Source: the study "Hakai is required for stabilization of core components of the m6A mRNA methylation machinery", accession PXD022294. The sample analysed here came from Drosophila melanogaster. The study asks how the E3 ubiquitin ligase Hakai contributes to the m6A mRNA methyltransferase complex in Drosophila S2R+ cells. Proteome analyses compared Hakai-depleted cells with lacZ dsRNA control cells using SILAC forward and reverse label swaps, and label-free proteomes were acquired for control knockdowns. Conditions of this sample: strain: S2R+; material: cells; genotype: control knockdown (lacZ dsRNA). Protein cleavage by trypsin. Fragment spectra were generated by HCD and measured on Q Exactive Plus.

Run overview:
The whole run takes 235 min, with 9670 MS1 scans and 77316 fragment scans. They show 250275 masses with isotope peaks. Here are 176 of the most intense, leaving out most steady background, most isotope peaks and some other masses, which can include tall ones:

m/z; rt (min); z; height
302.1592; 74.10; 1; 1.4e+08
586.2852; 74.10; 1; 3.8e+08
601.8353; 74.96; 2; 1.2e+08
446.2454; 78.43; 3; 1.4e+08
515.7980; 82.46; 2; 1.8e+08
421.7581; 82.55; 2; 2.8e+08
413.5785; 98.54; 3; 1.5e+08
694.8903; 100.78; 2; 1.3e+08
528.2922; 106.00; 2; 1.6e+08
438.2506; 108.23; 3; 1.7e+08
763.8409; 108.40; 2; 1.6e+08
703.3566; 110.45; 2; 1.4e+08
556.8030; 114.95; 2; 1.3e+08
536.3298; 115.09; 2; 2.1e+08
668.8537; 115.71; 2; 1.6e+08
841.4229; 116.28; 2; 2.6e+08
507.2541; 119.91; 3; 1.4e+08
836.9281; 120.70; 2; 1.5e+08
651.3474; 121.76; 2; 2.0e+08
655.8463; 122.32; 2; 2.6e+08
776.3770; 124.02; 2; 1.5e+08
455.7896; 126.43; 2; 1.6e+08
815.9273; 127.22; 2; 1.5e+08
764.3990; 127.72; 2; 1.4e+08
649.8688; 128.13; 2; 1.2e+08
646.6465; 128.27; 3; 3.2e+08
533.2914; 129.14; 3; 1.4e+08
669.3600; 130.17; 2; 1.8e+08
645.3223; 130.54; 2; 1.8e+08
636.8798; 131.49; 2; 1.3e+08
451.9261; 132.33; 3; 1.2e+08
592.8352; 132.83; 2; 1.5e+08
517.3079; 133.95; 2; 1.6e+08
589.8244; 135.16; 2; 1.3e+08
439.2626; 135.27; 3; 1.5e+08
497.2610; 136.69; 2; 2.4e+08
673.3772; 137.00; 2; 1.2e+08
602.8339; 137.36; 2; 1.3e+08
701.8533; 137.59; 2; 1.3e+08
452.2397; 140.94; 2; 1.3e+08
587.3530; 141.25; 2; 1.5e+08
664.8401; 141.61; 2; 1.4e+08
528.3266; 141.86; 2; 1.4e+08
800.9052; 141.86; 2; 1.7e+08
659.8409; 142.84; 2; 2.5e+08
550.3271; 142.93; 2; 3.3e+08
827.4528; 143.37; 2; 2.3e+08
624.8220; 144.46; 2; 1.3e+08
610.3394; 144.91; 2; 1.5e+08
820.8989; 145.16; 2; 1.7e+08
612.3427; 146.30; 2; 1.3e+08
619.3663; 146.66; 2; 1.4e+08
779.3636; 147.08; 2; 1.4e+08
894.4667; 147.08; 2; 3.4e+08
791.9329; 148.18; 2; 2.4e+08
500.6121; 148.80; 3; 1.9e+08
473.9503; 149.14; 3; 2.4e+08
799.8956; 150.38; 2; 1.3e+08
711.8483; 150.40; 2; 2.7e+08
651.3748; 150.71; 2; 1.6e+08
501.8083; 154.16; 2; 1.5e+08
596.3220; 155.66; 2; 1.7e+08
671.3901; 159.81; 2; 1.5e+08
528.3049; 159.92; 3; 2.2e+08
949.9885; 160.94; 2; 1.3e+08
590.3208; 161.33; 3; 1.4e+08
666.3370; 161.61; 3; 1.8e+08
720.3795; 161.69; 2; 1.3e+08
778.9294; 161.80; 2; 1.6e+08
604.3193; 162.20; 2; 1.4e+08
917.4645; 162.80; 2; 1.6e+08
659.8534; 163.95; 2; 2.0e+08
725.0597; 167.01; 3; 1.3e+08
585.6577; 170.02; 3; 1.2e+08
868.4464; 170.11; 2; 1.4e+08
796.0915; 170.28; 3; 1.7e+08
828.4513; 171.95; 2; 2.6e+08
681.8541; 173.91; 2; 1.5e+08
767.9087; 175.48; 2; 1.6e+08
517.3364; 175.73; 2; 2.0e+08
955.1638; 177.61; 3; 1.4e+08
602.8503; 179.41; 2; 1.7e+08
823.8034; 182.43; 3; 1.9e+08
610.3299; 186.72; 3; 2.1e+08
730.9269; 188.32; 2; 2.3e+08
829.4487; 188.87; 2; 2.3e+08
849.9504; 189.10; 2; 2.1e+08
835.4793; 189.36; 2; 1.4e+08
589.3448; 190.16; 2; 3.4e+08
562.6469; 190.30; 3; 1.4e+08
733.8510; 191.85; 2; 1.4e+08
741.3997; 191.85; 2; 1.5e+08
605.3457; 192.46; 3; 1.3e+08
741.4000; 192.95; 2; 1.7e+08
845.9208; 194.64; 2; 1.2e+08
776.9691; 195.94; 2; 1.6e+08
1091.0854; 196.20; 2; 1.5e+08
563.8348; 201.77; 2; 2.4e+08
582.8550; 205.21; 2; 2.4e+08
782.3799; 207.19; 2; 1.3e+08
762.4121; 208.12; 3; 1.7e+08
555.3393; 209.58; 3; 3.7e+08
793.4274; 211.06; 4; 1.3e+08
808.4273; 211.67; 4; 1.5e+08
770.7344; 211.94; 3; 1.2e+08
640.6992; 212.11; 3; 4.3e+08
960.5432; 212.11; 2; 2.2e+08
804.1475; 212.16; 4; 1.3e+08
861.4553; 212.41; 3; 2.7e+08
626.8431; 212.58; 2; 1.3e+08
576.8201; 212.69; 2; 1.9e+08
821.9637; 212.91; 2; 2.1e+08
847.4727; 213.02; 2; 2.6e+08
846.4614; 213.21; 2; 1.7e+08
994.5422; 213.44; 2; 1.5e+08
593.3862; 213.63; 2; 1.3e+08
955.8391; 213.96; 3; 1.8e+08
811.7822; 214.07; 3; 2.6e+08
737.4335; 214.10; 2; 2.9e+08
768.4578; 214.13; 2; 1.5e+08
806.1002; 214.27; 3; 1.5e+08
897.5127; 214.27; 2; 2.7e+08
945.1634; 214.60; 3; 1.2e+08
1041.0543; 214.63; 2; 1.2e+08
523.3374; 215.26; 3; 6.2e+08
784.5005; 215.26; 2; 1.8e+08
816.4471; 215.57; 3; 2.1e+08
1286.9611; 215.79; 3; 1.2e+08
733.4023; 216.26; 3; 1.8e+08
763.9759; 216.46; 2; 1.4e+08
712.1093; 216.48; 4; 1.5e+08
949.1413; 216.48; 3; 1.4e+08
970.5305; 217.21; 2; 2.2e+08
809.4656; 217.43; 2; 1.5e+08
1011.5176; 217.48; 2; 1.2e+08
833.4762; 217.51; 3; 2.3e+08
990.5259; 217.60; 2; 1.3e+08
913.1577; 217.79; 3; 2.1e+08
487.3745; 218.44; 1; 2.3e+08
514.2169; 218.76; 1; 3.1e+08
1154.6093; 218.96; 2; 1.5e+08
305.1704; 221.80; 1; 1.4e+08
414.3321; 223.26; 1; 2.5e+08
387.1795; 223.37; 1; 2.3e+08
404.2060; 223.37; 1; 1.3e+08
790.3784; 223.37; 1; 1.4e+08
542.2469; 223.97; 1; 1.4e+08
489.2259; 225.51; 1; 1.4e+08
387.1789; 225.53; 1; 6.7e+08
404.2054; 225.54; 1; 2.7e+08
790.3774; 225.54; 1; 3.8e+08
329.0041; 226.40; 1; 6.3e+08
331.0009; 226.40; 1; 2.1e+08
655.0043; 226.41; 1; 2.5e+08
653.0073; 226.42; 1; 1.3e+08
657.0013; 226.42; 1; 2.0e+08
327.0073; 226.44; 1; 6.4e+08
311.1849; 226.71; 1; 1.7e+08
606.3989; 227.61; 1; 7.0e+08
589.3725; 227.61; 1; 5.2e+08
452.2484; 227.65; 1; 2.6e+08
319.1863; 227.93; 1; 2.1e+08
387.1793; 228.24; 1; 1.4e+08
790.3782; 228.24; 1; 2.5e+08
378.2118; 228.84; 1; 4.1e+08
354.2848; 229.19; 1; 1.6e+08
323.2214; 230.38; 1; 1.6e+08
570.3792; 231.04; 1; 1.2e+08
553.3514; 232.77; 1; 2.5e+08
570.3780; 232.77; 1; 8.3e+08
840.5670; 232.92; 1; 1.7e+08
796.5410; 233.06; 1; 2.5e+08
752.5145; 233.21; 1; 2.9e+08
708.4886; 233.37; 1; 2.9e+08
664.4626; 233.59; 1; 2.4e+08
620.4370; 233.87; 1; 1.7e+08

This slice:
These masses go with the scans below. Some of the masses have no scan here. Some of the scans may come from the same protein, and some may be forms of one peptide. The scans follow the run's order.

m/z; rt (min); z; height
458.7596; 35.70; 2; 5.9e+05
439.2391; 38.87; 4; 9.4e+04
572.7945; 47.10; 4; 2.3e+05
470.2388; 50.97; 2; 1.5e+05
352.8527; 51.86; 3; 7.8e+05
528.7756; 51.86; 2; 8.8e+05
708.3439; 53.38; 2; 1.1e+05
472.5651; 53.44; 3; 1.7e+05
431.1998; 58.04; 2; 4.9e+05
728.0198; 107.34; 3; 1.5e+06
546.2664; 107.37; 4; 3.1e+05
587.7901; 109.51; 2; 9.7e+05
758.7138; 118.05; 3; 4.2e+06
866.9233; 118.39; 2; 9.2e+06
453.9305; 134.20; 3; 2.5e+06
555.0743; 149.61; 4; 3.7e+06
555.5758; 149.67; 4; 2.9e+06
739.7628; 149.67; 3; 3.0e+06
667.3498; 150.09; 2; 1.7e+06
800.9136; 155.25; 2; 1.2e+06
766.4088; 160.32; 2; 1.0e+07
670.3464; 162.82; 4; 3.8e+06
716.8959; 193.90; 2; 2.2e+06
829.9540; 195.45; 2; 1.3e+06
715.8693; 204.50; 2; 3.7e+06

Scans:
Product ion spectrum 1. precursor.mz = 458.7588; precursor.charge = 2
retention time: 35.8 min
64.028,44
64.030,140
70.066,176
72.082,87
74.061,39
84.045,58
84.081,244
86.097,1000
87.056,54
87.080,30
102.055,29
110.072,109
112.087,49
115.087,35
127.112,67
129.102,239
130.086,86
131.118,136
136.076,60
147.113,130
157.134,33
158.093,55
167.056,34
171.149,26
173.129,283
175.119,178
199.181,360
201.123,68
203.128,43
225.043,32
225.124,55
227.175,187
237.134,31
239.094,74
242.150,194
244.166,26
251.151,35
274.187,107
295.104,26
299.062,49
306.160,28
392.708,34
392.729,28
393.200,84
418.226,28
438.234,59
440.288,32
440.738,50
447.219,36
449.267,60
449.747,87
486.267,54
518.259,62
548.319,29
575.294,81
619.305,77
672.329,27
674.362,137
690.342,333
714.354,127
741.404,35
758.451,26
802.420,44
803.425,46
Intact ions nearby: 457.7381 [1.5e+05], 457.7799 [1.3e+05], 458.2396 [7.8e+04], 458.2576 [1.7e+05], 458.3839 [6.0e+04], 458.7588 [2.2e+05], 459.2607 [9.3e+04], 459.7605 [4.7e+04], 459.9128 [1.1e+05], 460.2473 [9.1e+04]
Fragment ions:
74.061	Imm-T
84.045	Imm-Q-NH3
84.081	Imm-K-NH3
86.097	Imm-L/I
129.102	y1-H2O
130.086	y1-NH3
147.113	y1
199.181	a2
227.175	b2
447.219	y4
518.259	y5
619.305	y6
672.329	y7-H2O
690.342	y7
803.425	y8
What it could be:
1. LLATAGQDK (0.99)
Protein: WD repeat-containing protein 44 (CG31035, Q8IMK1)

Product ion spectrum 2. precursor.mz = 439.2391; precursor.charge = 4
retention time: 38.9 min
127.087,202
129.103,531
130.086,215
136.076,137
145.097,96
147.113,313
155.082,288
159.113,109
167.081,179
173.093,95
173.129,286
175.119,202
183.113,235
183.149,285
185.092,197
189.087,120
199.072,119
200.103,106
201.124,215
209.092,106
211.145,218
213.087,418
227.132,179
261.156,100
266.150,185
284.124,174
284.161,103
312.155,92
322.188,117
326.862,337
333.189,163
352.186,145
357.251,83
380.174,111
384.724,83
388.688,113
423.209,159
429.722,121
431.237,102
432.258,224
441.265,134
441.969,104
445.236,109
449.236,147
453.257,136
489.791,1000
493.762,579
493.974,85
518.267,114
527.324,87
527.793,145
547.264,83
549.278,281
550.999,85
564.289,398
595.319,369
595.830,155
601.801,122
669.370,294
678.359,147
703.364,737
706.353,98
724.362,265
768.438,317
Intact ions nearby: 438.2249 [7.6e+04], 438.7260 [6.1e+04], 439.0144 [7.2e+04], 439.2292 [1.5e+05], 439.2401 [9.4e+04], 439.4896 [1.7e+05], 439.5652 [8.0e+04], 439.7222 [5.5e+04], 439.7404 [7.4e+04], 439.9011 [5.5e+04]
Fragment ions:
129.103	y1-H2O
130.086	y1-NH3
147.113	y1
322.188	b3
326.862	y8 3+
380.174	b7-NH3 2+
384.724	y6 2+
388.688	b7 2+
432.258	y7-H2O 2+
441.265	y7 2+
489.791	y8 2+
493.762	b9 2+
547.264	b5-NH3
564.289	b5
595.830	y10 2+
669.370	y5
768.438	y6
What it could be:
1. LAHNQPDPLVEQHKK (0.99)
Protein: WD repeat-containing protein 44 (CG31035, Q8IMK1)

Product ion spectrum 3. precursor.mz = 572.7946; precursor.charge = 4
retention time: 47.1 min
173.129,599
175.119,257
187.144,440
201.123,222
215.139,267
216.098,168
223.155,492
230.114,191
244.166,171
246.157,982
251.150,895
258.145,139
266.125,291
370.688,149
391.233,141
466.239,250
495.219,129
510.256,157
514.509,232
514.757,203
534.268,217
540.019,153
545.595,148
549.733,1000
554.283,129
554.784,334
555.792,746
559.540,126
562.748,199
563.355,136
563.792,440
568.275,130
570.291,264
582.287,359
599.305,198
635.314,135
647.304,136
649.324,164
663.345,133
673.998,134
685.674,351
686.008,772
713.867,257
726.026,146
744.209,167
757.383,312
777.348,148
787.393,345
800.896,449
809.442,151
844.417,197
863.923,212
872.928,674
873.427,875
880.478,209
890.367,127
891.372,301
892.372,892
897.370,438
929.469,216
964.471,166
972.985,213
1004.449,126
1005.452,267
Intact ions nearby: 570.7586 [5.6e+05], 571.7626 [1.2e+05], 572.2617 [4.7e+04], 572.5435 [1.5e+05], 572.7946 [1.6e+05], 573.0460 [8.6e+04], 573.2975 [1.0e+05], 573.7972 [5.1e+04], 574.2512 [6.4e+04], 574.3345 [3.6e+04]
Fragment ions:
187.144	a2
201.123	y2-NH3
215.139	b2
258.145	internal-SLG
534.268	y16 3+
570.291	y11 2+
582.287	y18 3+
663.345	y13 2+
713.867	y14 2+
757.383	y15 2+
787.393	y8
800.896	y16 2+
844.417	y17 2+
863.923	y18-H2O 2+
872.928	y18 2+
873.427	y18 2+ 13C
929.469	y19 2+
964.471	y20-NH3 2+
972.985	y20 2+
What it could be:
1. LTQSLGSSSTSVHSKPSPSNSAK selected as M+1 (0.99)
Protein: WD repeat-containing protein 44 (CG31035, Q8IMK1)

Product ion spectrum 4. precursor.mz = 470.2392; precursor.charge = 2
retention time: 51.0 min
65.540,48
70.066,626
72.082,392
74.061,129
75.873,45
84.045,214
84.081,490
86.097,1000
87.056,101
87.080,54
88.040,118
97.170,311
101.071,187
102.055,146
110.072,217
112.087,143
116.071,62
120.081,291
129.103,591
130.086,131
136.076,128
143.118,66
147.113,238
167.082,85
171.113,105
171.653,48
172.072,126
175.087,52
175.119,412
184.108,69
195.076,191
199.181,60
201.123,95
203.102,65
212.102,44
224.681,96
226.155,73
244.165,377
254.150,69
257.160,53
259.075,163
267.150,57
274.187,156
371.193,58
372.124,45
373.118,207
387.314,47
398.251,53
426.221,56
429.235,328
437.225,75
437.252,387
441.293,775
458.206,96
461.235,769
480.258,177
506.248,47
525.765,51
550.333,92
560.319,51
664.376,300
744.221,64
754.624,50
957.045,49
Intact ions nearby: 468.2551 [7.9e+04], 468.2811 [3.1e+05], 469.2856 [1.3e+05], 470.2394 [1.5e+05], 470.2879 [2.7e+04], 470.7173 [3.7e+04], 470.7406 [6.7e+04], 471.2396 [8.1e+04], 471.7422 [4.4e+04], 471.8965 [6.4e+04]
Fragment ions:
72.082	Imm-V
84.045	Imm-Q-NH3
86.097	Imm-L/I
87.056	Imm-N
101.071	a1
112.087	Imm-R-NH3
136.076	Imm-Y
175.119	y1
212.102	b2-CH4SO
257.160	y2-NH3
259.075	b2-NH3
274.187	y2
373.118	b3-NH3
437.252	y3
461.235	prec-H2O 2+
550.333	y4
664.376	y5
What it could be:
1. QM(ox)NIYVR (0.99)
Protein: WD repeat-containing protein 44 (CG31035, Q8IMK1)

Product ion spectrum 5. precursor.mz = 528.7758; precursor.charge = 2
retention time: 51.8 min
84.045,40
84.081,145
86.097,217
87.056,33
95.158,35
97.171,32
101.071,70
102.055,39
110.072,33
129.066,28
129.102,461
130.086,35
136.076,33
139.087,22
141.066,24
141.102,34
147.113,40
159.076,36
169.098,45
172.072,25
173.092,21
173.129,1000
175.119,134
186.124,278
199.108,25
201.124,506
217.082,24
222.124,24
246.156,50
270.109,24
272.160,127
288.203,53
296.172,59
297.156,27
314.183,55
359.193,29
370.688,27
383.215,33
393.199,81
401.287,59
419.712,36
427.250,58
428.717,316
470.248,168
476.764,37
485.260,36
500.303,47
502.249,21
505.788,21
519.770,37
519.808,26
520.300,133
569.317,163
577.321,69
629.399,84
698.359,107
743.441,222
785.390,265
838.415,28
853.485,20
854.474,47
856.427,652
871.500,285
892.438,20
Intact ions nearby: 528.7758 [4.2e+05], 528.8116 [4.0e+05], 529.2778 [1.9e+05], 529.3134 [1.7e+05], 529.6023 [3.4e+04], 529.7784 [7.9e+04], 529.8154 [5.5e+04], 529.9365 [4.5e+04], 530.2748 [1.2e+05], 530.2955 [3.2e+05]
Fragment ions:
84.045	Imm-E-H2O
86.097	Imm-L/I
102.055	Imm-E
110.072	Imm-H
141.066	internal-AS-H2O
159.076	internal-AS
173.129	a2
175.119	y1
201.124	b2
217.082	internal-SE
246.156	y2
272.160	b3
359.193	b4
383.215	y3
393.199	y7 2+
419.712	y8-H2O 2+
428.717	y8 2+
470.248	y4
485.260	y9 2+
519.770	prec-H2O 2+
569.317	y5
698.359	y6
785.390	y7
838.415	y8-H2O
856.427	y8
What it could be:
1. SIASEVSHAR (0.99)
Protein: WD repeat-containing protein 44 (CG31035, Q8IMK1)
Looks chimeric with: GKQNVEILR (2+), giving b2 186.124, y2 288.203, b3 314.183, y3 401.287, y5 629.399, y6 743.441, y7 871.500

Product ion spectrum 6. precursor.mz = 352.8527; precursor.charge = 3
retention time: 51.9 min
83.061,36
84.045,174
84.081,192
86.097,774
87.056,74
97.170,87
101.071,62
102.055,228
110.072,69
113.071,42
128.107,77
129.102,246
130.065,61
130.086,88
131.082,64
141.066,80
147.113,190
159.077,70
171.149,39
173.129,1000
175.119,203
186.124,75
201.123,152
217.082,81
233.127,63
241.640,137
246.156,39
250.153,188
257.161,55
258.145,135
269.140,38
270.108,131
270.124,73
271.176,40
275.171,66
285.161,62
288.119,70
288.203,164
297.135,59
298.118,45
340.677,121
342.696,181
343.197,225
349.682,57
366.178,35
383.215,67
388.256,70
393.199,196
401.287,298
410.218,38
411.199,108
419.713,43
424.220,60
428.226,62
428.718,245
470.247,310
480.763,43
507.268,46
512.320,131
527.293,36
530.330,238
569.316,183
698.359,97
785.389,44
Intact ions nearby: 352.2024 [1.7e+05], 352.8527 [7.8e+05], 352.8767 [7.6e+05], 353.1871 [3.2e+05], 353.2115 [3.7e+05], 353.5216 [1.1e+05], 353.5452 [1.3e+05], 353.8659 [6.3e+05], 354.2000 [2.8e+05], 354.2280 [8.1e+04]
Same neutral mass as scan 5, at another charge and at about the same time. Recurring here: scan 5's y2, y3, y4, y5, y6, y7, y7 2+ and y8 2+.
Fragment ions:
84.045	Imm-E-H2O
86.097	Imm-L/I
102.055	Imm-E
110.072	Imm-H
131.082	internal-AS-CO
141.066	internal-AS-H2O
159.077	internal-AS
173.129	a2
175.119	y1
201.123	b2
217.082	internal-SE
246.156	y2
270.108	internal-ASE-H2O
285.161	y5 2+
288.119	internal-ASE
340.677	y6-H2O 2+
349.682	y6 2+
383.215	y3
393.199	y7 2+
419.713	y8-H2O 2+
428.718	y8 2+
470.247	y4
569.316	y5
698.359	y6
785.389	y7
What it could be:
1. SIASEVSHAR (0.99)
Protein: WD repeat-containing protein 44 (CG31035, Q8IMK1)
Looks chimeric with: GKQNVEILR (3+), giving b2 186.124, y2 288.203, y3 401.287, b4 428.226, b5 527.293, y4 530.330

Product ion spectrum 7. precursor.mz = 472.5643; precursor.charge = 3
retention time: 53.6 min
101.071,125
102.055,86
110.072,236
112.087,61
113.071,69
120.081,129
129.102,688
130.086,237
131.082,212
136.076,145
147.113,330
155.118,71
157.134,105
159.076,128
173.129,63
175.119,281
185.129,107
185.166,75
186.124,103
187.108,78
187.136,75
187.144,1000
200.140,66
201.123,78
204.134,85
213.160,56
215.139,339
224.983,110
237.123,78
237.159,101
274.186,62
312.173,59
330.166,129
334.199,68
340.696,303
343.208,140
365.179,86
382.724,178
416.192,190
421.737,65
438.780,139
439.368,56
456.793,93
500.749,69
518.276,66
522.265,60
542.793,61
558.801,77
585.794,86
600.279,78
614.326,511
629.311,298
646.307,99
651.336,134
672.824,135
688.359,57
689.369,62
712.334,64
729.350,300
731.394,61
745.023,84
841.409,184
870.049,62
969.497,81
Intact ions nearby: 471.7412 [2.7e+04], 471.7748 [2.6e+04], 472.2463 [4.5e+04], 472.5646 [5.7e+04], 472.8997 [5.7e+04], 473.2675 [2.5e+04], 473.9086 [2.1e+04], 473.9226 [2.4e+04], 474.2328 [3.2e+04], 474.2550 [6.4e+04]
Fragment ions:
102.055	Imm-E
120.081	Imm-F
129.102	y1-H2O
130.086	y1-NH3
131.082	a2
136.076	Imm-Y
147.113	y1
159.076	b2
365.179	b8 2+
585.794	y10 2+
629.311	y11 2+
672.824	y12 2+
729.350	b8
841.409	y7
969.497	y8
What it could be:
1. ASSSNKGPYEFTK (0.99)
Protein: WD repeat-containing protein 44 (CG31035, Q8IMK1)

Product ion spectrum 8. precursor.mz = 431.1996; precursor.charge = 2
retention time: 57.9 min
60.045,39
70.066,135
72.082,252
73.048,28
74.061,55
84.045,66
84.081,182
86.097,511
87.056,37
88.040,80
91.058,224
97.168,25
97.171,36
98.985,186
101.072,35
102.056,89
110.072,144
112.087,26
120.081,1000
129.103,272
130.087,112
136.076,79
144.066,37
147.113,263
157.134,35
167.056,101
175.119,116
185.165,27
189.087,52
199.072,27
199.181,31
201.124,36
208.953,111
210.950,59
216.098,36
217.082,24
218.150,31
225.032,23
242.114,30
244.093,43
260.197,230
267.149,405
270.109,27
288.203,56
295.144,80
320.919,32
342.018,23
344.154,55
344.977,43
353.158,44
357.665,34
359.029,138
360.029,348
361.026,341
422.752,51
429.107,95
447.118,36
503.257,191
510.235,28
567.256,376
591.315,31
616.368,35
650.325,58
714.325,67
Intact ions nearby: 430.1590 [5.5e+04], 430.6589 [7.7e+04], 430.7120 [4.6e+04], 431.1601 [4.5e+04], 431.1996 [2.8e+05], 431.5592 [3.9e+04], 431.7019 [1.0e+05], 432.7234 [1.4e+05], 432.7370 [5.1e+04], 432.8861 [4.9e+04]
Fragment ions:
60.045	Imm-S
74.061	Imm-T
112.087	Imm-R-NH3
120.081	Imm-F
175.119	y1
267.149	a2
295.144	b2
357.665	y6 2+
503.257	y5-CH4SO
510.235	y4
567.256	y5
650.325	y6-CH4SO
714.325	y6
What it could be:
1. FFGSTM(ox)R (0.95)
Protein: WD repeat-containing protein 44 (CG31035, Q8IMK1)

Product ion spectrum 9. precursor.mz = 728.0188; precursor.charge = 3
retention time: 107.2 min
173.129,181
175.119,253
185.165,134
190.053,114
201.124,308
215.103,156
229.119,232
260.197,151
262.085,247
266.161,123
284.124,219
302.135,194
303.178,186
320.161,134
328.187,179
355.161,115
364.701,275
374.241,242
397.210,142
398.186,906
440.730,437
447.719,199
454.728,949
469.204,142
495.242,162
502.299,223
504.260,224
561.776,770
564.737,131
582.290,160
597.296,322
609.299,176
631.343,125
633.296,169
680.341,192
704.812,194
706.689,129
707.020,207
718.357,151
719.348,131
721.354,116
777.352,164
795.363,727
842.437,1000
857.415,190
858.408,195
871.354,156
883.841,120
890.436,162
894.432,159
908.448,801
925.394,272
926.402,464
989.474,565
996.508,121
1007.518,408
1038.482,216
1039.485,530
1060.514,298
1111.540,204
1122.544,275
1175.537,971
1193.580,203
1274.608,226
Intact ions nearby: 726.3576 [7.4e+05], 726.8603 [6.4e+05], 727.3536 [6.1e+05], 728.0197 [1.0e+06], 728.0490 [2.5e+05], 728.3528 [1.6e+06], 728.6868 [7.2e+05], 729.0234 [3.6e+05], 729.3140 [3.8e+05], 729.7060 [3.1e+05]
Fragment ions:
201.124	internal-DI-CO
215.103	internal-DV
229.119	internal-DI
260.197	y2
262.085	internal-M(ox)N
266.161	b2
328.187	internal-DIV
355.161	internal-PEQ
364.701	y6 2+
374.241	y3
398.186	b7 2+
454.728	b8 2+
469.204	internal-NPEQ
495.242	y8 2+
502.299	y4
504.260	b9 2+
561.776	b10 2+
582.290	internal-PEQNI
597.296	b11 2+
609.299	b5
631.343	y5
680.341	b6
706.689	prec-CH4SO 3+
707.020	prec-CH4SO 3+ 13C
777.352	b7-H2O
795.363	b7
842.437	y7
890.436	b8-H2O
894.432	y16 2+
908.448	b8
989.474	y8
996.508	y9-CH4SO
1007.518	b9
1060.514	y9
1111.540	y10-CH4SO
1122.544	b10
1175.537	y10
1193.580	b11
1274.608	y11
What it could be:
1. HKEDVADIVDAM(ox)NPEQNIK (0.99)
Protein: WD repeat-containing protein 44 (CG31035, Q8IMK1)

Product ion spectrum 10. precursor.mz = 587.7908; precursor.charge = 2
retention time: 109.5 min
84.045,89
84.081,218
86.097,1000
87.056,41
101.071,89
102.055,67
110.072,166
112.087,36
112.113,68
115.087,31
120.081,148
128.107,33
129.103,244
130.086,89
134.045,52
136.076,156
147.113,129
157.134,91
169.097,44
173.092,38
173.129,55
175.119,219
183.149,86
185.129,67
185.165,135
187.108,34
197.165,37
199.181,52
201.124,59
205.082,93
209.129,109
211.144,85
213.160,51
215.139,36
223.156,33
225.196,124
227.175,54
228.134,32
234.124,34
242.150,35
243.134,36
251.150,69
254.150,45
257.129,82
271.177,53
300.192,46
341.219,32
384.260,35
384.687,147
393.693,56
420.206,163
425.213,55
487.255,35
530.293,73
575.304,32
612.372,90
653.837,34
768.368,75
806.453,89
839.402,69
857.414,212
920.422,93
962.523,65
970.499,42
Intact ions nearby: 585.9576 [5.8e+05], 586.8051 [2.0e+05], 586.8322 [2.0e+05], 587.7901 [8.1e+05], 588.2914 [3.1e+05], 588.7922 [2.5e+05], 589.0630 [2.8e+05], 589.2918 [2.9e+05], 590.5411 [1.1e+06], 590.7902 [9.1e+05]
Fragment ions:
86.097	Imm-L/I
110.072	Imm-H
134.045	y1
136.076	Imm-Y
205.082	y2
384.687	b7-H2O 2+
393.693	b7 2+
420.206	b8-H2O 2+
425.213	b4
768.368	b7-H2O
839.402	b8-H2O
857.414	b8
970.499	b9
What it could be:
1. HSSLPYTAIAD (0.99)
Protein: WD repeat-containing protein 44 (CG31035, Q8IMK1)

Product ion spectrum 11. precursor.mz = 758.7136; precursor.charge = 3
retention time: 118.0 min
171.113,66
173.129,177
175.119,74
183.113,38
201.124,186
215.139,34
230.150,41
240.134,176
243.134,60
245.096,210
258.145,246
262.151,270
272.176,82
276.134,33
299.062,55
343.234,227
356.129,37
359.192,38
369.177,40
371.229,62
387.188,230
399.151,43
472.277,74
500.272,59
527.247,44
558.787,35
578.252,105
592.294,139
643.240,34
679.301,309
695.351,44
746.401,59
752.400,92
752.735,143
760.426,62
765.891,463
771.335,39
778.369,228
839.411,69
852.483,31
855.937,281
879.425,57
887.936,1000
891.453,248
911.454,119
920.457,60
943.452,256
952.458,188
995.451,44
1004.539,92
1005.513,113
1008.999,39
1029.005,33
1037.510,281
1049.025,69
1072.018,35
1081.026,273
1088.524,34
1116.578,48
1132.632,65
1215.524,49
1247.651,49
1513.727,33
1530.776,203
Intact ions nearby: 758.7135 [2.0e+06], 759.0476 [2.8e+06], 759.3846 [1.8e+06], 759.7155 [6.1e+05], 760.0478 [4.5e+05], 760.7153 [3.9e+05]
Fragment ions:
171.113	internal-GI
173.129	a2
175.119	y1
183.113	b2-H2O
201.124	b2
215.139	internal-IE-CO
230.150	a3
240.134	b3-H2O
243.134	internal-IE
245.096	internal-PM(ox)
258.145	b3
262.151	y2
343.234	a4
371.229	b4
387.188	internal-SGIE
399.151	internal-PGED
472.277	a5
500.272	b5
527.247	internal-PGEDK
578.252	y5
643.240	internal-PM(ox)PGED
679.301	y6
765.891	y14 2+
778.369	y7
839.411	y15 2+
855.937	y16-CH4SO 2+
879.425	y16-NH3 2+
887.936	y16 2+
891.453	y8
920.457	y17-CH4SO 2+
943.452	y17-H2O 2+
952.458	y17 2+
1004.539	y9
1005.513	y19-CH4SO 2+
1008.999	y18 2+
1029.005	y19-NH3 2+
1037.510	y19 2+
1049.025	y20-CH4SO 2+
1072.018	y20-H2O 2+
1081.026	y20 2+
1132.632	y10
1247.651	y11
1530.776	y14
What it could be:
1. ISGIEPM(ox)PGEDKILVTSNDSR (0.99)
Protein: WD repeat-containing protein 44 (CG31035, Q8IMK1)

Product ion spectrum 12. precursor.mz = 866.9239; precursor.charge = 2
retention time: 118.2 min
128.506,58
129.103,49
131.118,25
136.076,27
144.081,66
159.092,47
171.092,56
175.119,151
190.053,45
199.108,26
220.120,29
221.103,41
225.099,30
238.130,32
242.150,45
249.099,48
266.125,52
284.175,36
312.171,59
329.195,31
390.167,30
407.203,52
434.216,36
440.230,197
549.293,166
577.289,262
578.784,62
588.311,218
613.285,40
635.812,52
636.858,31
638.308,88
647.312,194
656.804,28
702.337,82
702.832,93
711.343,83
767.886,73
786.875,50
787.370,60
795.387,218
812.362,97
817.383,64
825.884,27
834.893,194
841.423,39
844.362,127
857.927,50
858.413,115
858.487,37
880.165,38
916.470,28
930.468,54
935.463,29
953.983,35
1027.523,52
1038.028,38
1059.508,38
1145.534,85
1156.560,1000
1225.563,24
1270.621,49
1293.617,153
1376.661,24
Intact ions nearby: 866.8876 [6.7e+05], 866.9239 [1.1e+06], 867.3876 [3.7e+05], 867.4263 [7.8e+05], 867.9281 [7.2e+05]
Fragment ions: none made
What it could be: no reliable match

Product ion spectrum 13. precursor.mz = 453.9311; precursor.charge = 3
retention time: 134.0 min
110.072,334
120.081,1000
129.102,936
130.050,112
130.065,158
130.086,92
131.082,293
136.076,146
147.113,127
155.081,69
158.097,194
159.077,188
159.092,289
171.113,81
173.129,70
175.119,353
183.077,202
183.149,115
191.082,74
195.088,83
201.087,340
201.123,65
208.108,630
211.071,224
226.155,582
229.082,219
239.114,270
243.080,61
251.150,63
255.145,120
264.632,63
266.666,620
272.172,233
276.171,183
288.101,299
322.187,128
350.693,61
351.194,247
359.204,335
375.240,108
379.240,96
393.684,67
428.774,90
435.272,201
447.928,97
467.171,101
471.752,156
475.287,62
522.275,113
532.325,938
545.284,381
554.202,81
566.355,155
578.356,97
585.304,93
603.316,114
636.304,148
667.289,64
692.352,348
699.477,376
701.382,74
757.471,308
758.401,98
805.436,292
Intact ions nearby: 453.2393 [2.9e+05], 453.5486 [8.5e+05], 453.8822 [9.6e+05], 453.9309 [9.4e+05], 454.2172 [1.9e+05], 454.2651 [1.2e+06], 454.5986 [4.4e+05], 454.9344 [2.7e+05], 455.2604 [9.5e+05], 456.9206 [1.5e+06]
Fragment ions: none made
What it could be: not identified
Some peaks fit a peptide that may have been co-isolated: SC(nem)THLFWSPR (3+), giving y1 175.119, y2 272.172, y3 359.204, y4 545.284, b4 554.202, b5 667.289, y5 692.352, y6 805.436

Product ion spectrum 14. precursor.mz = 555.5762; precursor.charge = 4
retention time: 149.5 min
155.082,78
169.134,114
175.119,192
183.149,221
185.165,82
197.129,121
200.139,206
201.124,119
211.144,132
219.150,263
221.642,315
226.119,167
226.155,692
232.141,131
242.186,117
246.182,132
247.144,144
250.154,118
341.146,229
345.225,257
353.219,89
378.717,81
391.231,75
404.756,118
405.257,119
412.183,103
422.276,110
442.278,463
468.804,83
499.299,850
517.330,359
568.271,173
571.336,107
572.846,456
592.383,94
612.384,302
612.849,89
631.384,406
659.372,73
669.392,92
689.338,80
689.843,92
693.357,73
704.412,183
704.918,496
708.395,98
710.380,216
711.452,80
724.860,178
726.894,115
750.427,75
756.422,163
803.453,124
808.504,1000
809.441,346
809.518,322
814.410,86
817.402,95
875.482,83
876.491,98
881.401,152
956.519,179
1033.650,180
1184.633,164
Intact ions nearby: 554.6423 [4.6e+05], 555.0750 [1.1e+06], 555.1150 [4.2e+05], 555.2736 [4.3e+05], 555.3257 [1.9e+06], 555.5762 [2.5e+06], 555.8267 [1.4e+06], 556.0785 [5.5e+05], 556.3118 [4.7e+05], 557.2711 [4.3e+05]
Fragment ions:
155.082	internal-GP
169.134	internal-PV-CO
175.119	y1
183.149	internal-PL-CO
197.129	internal-PV
211.144	internal-PL
219.150	internal-VF-CO
221.642	y4 2+
226.119	internal-PQ
226.155	internal-KP
232.141	y2
242.186	b2
247.144	internal-VF
250.154	y5 2+
341.146	internal-PQD
345.225	y3
404.756	y8 2+
405.257	y8 2+ 13C
412.183	internal-PQDA
422.276	internal-PKPV
442.278	y4
468.804	y9 2+
499.299	y5
517.330	y10 2+
568.271	internal-PQDAGV
572.846	y11-H2O 2+
592.383	internal-PKPVIG
612.384	y6
631.384	y12 2+
659.372	y19 3+
693.357	b7-NH3
704.918	y13 2+
710.380	b7
711.452	y7
803.453	b15 2+
808.504	y8
956.519	b9
1033.650	y10
1184.633	b11
What it could be:
1. LKPQDAGVFVEPKPVIGPLGR selected as M+2 (0.99)
Protein: WD repeat-containing protein 44 (CG31035, Q8IMK1)

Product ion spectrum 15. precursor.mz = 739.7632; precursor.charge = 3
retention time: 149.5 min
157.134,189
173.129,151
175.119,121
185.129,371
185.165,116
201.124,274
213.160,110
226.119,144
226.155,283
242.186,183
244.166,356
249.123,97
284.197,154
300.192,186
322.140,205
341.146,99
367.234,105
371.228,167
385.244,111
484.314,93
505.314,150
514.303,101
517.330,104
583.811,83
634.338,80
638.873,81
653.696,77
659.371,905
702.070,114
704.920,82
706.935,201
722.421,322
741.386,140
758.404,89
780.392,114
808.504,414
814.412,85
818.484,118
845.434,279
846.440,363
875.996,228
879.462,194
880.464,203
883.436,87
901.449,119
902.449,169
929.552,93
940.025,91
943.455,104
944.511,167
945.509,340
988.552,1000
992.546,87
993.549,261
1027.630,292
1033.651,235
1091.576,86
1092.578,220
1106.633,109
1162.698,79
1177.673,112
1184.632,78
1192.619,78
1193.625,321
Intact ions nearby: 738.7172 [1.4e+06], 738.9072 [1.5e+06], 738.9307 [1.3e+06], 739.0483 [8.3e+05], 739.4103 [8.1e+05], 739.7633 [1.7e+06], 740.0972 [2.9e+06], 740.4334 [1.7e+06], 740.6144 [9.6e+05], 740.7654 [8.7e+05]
Fragment ions:
175.119	y1
242.186	b2
341.146	internal-PQD
367.234	internal-PVIG
517.330	y10 2+
583.811	b11-H2O 2+
659.371	y19 3+
702.070	y20 3+
704.920	y13 2+
808.504	y8
818.484	y16 2+
875.996	y17 2+
940.025	y18 2+
988.552	y19 2+
1033.651	y10
1162.698	y11
1184.632	b11
What it could be:
1. LKPQDAGVFVEPKPVIGPLGR (0.90)
Protein: WD repeat-containing protein 44 (CG31035, Q8IMK1)
Looks chimeric with: ALVTFVSSQDALPK (2+), giving b2 185.129, y2 244.166, b3 284.197, b4 385.244, y7 758.404, y8 845.434, y9 944.511, y10 1091.576, y11 1192.619

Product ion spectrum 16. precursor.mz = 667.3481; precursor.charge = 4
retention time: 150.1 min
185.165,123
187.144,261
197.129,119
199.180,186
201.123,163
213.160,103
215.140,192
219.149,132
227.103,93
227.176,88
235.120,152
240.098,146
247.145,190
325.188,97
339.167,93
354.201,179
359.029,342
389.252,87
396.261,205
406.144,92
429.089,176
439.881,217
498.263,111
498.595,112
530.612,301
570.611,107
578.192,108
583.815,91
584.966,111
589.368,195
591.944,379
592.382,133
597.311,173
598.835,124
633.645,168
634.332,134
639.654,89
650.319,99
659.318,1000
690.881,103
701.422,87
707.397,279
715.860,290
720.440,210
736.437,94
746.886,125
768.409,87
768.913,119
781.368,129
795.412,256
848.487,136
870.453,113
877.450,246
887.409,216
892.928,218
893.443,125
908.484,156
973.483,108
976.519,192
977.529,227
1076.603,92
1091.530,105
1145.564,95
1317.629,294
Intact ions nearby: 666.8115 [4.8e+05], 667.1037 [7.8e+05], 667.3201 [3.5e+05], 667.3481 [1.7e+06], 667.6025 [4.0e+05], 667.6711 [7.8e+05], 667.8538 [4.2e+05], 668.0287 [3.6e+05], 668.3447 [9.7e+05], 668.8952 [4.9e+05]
Fragment ions:
201.123	y2-NH3
325.188	internal-PVQ
396.261	b4
439.881	y13 3+
592.382	b6
650.319	y13-H2O 2+
659.318	y13 2+
715.860	y14 2+
720.440	b7
973.483	y18 2+
1091.530	y11
1317.629	y13
What it could be:
1. KAPVPVQWDTLLPEGSSGDQKDVAK selected as M+1 (0.85)
2. none of these (0.15)
Protein: SUMO-activating enzyme subunit (Uba2, Q7KJV6)

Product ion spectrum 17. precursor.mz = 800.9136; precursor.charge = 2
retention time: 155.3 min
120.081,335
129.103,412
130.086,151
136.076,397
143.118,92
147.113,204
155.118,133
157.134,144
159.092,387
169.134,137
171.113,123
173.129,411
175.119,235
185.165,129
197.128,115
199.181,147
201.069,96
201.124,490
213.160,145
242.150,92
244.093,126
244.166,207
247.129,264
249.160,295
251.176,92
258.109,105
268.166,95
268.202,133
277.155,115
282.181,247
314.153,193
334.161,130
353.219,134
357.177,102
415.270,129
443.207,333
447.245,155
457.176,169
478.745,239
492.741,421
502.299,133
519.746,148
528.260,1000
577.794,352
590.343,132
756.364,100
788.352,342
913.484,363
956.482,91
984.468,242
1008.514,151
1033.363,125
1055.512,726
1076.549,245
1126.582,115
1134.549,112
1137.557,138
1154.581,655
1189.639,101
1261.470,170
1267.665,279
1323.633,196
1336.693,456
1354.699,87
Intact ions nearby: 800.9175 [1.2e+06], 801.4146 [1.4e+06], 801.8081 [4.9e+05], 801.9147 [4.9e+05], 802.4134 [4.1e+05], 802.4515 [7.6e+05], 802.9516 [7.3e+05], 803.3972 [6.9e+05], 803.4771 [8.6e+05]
Fragment ions:
247.129	y2
268.166	internal-PVA
334.161	y3
443.207	b8 2+
447.245	y4
492.741	b9 2+
519.746	b10-NH3 2+
528.260	b10 2+
577.794	b11 2+
788.352	b7
956.482	a9
984.468	b9
1055.512	b10
1126.582	a11
1137.557	b11-NH3
1154.581	b11
1267.665	b12
1336.693	b13-H2O
1354.699	b13
What it could be:
1. SRLDDSNPVAVISID (0.99)
Protein: SUMO-activating enzyme subunit (Uba2, Q7KJV6)

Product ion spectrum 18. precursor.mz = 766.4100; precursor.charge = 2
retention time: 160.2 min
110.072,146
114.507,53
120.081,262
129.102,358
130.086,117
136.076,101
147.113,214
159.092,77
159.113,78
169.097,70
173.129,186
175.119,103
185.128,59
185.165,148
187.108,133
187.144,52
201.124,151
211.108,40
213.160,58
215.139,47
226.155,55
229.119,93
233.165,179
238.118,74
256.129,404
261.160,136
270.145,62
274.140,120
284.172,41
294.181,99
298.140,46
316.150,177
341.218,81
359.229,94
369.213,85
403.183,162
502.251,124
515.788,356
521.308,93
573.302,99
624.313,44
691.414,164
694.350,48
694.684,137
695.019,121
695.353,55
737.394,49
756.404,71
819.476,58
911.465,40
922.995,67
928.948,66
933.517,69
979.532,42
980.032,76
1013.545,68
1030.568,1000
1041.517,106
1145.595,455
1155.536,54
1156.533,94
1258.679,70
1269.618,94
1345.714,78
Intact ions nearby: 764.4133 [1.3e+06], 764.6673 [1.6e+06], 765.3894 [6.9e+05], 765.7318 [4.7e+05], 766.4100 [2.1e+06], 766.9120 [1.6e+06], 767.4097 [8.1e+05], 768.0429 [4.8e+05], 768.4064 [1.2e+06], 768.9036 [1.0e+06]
Fragment ions:
120.081	Imm-F
129.102	y1-H2O
130.086	y1-NH3
147.113	y1
159.113	a2
169.097	b2-H2O
173.129	internal-SI-CO
187.108	b2
201.124	internal-SI
229.119	internal-ID
233.165	internal-LF-CO
256.129	b3-H2O
261.160	internal-LF
274.140	b3
294.181	y2
298.140	internal-SID-H2O
316.150	internal-SID
341.218	internal-LNL
369.213	b4-H2O
403.183	internal-SSID
502.251	b5
515.788	y9 2+
521.308	y4
573.302	y10 2+
624.313	internal-PNQGLN
691.414	y6
819.476	y7
933.517	y8
1013.545	y9-NH3
1030.568	y9
1145.595	y10
1258.679	y11
1345.714	y12
What it could be:
1. VSSIDPNQGLNLFK (0.99)
Protein: WD repeat-containing protein 44 (CG31035, Q8IMK1)

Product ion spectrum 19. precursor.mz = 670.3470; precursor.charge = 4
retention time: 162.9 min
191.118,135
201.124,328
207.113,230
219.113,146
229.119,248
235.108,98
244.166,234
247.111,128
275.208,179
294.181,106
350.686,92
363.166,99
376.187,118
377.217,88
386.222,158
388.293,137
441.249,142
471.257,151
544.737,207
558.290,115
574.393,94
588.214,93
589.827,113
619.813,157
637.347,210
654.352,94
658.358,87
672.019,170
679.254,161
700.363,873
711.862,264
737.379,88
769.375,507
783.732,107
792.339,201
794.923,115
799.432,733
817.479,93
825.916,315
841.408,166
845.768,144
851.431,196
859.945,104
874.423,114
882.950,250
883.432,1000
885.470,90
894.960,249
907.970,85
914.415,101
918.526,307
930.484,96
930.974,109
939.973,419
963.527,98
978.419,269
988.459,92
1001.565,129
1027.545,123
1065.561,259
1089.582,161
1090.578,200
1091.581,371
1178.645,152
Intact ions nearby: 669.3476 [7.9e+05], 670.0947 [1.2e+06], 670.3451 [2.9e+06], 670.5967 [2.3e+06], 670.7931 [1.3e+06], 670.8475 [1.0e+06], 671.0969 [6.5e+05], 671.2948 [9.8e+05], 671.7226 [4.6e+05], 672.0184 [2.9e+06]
Fragment ions: none made
What it could be: no reliable match

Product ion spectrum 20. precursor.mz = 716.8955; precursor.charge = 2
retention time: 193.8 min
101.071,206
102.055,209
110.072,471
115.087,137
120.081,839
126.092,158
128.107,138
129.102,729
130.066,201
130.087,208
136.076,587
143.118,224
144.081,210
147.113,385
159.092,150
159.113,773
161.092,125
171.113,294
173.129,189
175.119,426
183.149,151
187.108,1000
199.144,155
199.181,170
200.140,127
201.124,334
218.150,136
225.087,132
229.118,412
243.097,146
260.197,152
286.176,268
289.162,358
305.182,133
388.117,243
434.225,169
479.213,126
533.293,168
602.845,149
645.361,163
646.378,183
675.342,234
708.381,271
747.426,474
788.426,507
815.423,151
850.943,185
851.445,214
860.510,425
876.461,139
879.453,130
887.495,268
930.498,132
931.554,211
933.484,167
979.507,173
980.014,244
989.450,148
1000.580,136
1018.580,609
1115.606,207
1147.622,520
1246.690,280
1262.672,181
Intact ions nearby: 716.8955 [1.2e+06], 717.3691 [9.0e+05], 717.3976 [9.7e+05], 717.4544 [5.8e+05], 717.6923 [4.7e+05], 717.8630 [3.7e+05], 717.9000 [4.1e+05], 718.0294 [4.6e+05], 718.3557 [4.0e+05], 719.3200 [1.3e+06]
Fragment ions:
120.081	Imm-F
143.118	a1
171.113	b1
175.119	y1
289.162	y2
645.361	b5
675.342	y6
708.381	prec-NH3 2+
788.426	y7
887.495	y8
1000.580	y9
1115.606	y10
1262.672	y11
What it could be:
1. (ac)-KFDLVLSALDNR (0.80)
2. none of these (0.20)
Protein: SUMO-activating enzyme subunit (Uba2, Q7KJV6), if the peptide is right

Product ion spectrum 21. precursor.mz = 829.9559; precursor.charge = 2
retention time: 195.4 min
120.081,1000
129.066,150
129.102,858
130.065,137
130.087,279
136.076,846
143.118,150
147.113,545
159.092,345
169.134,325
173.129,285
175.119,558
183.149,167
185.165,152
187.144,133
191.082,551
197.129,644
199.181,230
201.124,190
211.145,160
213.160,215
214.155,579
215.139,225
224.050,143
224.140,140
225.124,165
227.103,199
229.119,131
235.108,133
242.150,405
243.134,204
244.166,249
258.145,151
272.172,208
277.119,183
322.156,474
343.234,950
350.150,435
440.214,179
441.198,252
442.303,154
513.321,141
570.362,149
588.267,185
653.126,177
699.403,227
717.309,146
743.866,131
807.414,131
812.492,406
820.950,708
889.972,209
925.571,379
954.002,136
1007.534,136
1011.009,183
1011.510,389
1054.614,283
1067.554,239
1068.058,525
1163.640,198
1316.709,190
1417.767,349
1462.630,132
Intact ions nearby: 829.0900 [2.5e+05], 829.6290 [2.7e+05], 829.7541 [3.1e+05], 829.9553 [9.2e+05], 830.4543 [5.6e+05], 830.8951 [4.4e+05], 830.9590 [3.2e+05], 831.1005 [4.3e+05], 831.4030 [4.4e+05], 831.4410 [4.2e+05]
Fragment ions:
120.081	Imm-F
129.102	y1-H2O
130.087	y1-NH3
147.113	y1
214.155	a2
224.140	b2-H2O
225.124	b2-NH3
242.150	b2
343.234	y3
440.214	b4-H2O
441.198	b4-NH3
442.303	y4
570.362	y5
588.267	b5-NH3
699.403	y6
717.309	b6-NH3
812.492	y7
820.950	prec-H2O 2+
925.571	y8
1054.614	y9
1316.709	y11
1417.767	y12
What it could be:
1. QLTDFEILEQVPVK (0.99)
Protein: WD repeat-containing protein 44 (CG31035, Q8IMK1)

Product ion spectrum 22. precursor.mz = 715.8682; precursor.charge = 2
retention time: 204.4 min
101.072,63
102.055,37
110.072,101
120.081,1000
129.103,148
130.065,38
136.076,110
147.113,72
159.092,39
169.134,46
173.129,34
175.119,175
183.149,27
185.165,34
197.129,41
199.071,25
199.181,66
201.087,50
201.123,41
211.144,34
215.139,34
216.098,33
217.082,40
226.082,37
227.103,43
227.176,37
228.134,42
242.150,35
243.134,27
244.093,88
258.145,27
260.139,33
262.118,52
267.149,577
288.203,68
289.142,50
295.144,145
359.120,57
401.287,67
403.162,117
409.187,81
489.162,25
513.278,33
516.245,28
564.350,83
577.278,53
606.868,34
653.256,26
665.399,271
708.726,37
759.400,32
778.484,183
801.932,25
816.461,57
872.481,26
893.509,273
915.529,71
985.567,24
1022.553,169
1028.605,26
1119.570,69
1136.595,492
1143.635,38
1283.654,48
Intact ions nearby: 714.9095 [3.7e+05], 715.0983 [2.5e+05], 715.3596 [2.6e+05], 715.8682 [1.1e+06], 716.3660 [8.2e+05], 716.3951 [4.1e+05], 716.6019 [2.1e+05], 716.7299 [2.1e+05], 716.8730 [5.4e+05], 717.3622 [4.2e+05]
Fragment ions:
102.055	Imm-E
120.081	Imm-F
136.076	Imm-Y
175.119	y1
197.129	internal-IT-H2O
199.181	internal-LL-CO
215.139	internal-IT
216.098	internal-NE-CO
226.082	internal-NE-H2O
227.176	internal-LL
244.093	internal-NE
262.118	internal-FN
267.149	a2
288.203	y2
295.144	b2
359.120	internal-NED
401.287	y3
409.187	b3
564.350	y4
653.256	b5
665.399	y5
778.484	y6
893.509	y7
1022.553	y8
1119.570	y9-NH3
1136.595	y9
1283.654	y10
What it could be:
1. FFNEDITYLLR (0.99)
Protein: SUMO-activating enzyme subunit (Uba2, Q7KJV6)

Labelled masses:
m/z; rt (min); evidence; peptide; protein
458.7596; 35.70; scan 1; LLATAGQDK; WD repeat-containing protein 44 (Q8IMK1)
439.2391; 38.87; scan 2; LAHNQPDPLVEQHKK; WD repeat-containing protein 44 (Q8IMK1)
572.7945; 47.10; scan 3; LTQSLGSSSTSVHSKPSPSNSAK selected as M+1; WD repeat-containing protein 44 (Q8IMK1)
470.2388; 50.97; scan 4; QM(ox)NIYVR; WD repeat-containing protein 44 (Q8IMK1)
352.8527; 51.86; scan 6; SIASEVSHAR; WD repeat-containing protein 44 (Q8IMK1)
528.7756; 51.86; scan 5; SIASEVSHAR; WD repeat-containing protein 44 (Q8IMK1)
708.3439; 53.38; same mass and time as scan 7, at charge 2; ASSSNKGPYEFTK; WD repeat-containing protein 44 (Q8IMK1)
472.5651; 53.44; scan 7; ASSSNKGPYEFTK; WD repeat-containing protein 44 (Q8IMK1)
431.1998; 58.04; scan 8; FFGSTM(ox)R; WD repeat-containing protein 44 (Q8IMK1)
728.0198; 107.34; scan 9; HKEDVADIVDAM(ox)NPEQNIK; WD repeat-containing protein 44 (Q8IMK1)
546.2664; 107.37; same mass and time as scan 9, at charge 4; HKEDVADIVDAM(ox)NPEQNIK; WD repeat-containing protein 44 (Q8IMK1)
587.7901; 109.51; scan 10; HSSLPYTAIAD; WD repeat-containing protein 44 (Q8IMK1)
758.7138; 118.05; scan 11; ISGIEPM(ox)PGEDKILVTSNDSR; WD repeat-containing protein 44 (Q8IMK1)
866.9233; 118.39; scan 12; unknown; -
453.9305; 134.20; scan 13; unknown; -
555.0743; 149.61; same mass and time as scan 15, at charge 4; LKPQDAGVFVEPKPVIGPLGR; WD repeat-containing protein 44 (Q8IMK1)
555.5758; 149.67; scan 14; LKPQDAGVFVEPKPVIGPLGR selected as M+2; WD repeat-containing protein 44 (Q8IMK1)
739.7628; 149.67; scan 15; LKPQDAGVFVEPKPVIGPLGR; WD repeat-containing protein 44 (Q8IMK1)
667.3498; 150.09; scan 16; KAPVPVQWDTLLPEGSSGDQKDVAK selected as M+1; Uba2
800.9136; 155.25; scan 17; SRLDDSNPVAVISID; Uba2
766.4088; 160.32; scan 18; VSSIDPNQGLNLFK; WD repeat-containing protein 44 (Q8IMK1)
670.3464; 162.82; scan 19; unknown; -
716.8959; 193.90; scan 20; (ac)-KFDLVLSALDNR (uncertain); Uba2, if the peptide is right
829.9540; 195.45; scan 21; QLTDFEILEQVPVK; WD repeat-containing protein 44 (Q8IMK1)
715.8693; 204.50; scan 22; FFNEDITYLLR; Uba2

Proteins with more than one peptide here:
- Scans 1, 2, 3, 4, 5, 6, 7, 8, 9, 10, 11, 14, 15, 18 and 21: 13 peptides of WD repeat-containing protein 44 (CG31035, Q8IMK1). These scans cover residues 80-100, 402-424, 432-445, 525-531, 539-552, 635-641, 649-677, 680-692, 718-726, 935-955, 1058-1072 and 1098-1108 of its 1108 residues.
- Scans 16, 17 and 22: 3 peptides of SUMO-activating enzyme subunit (Uba2, Q7KJV6). These scans cover residues 278-288, 297-321 and 686-700 of its 700 residues. Scan 20 may belong here too.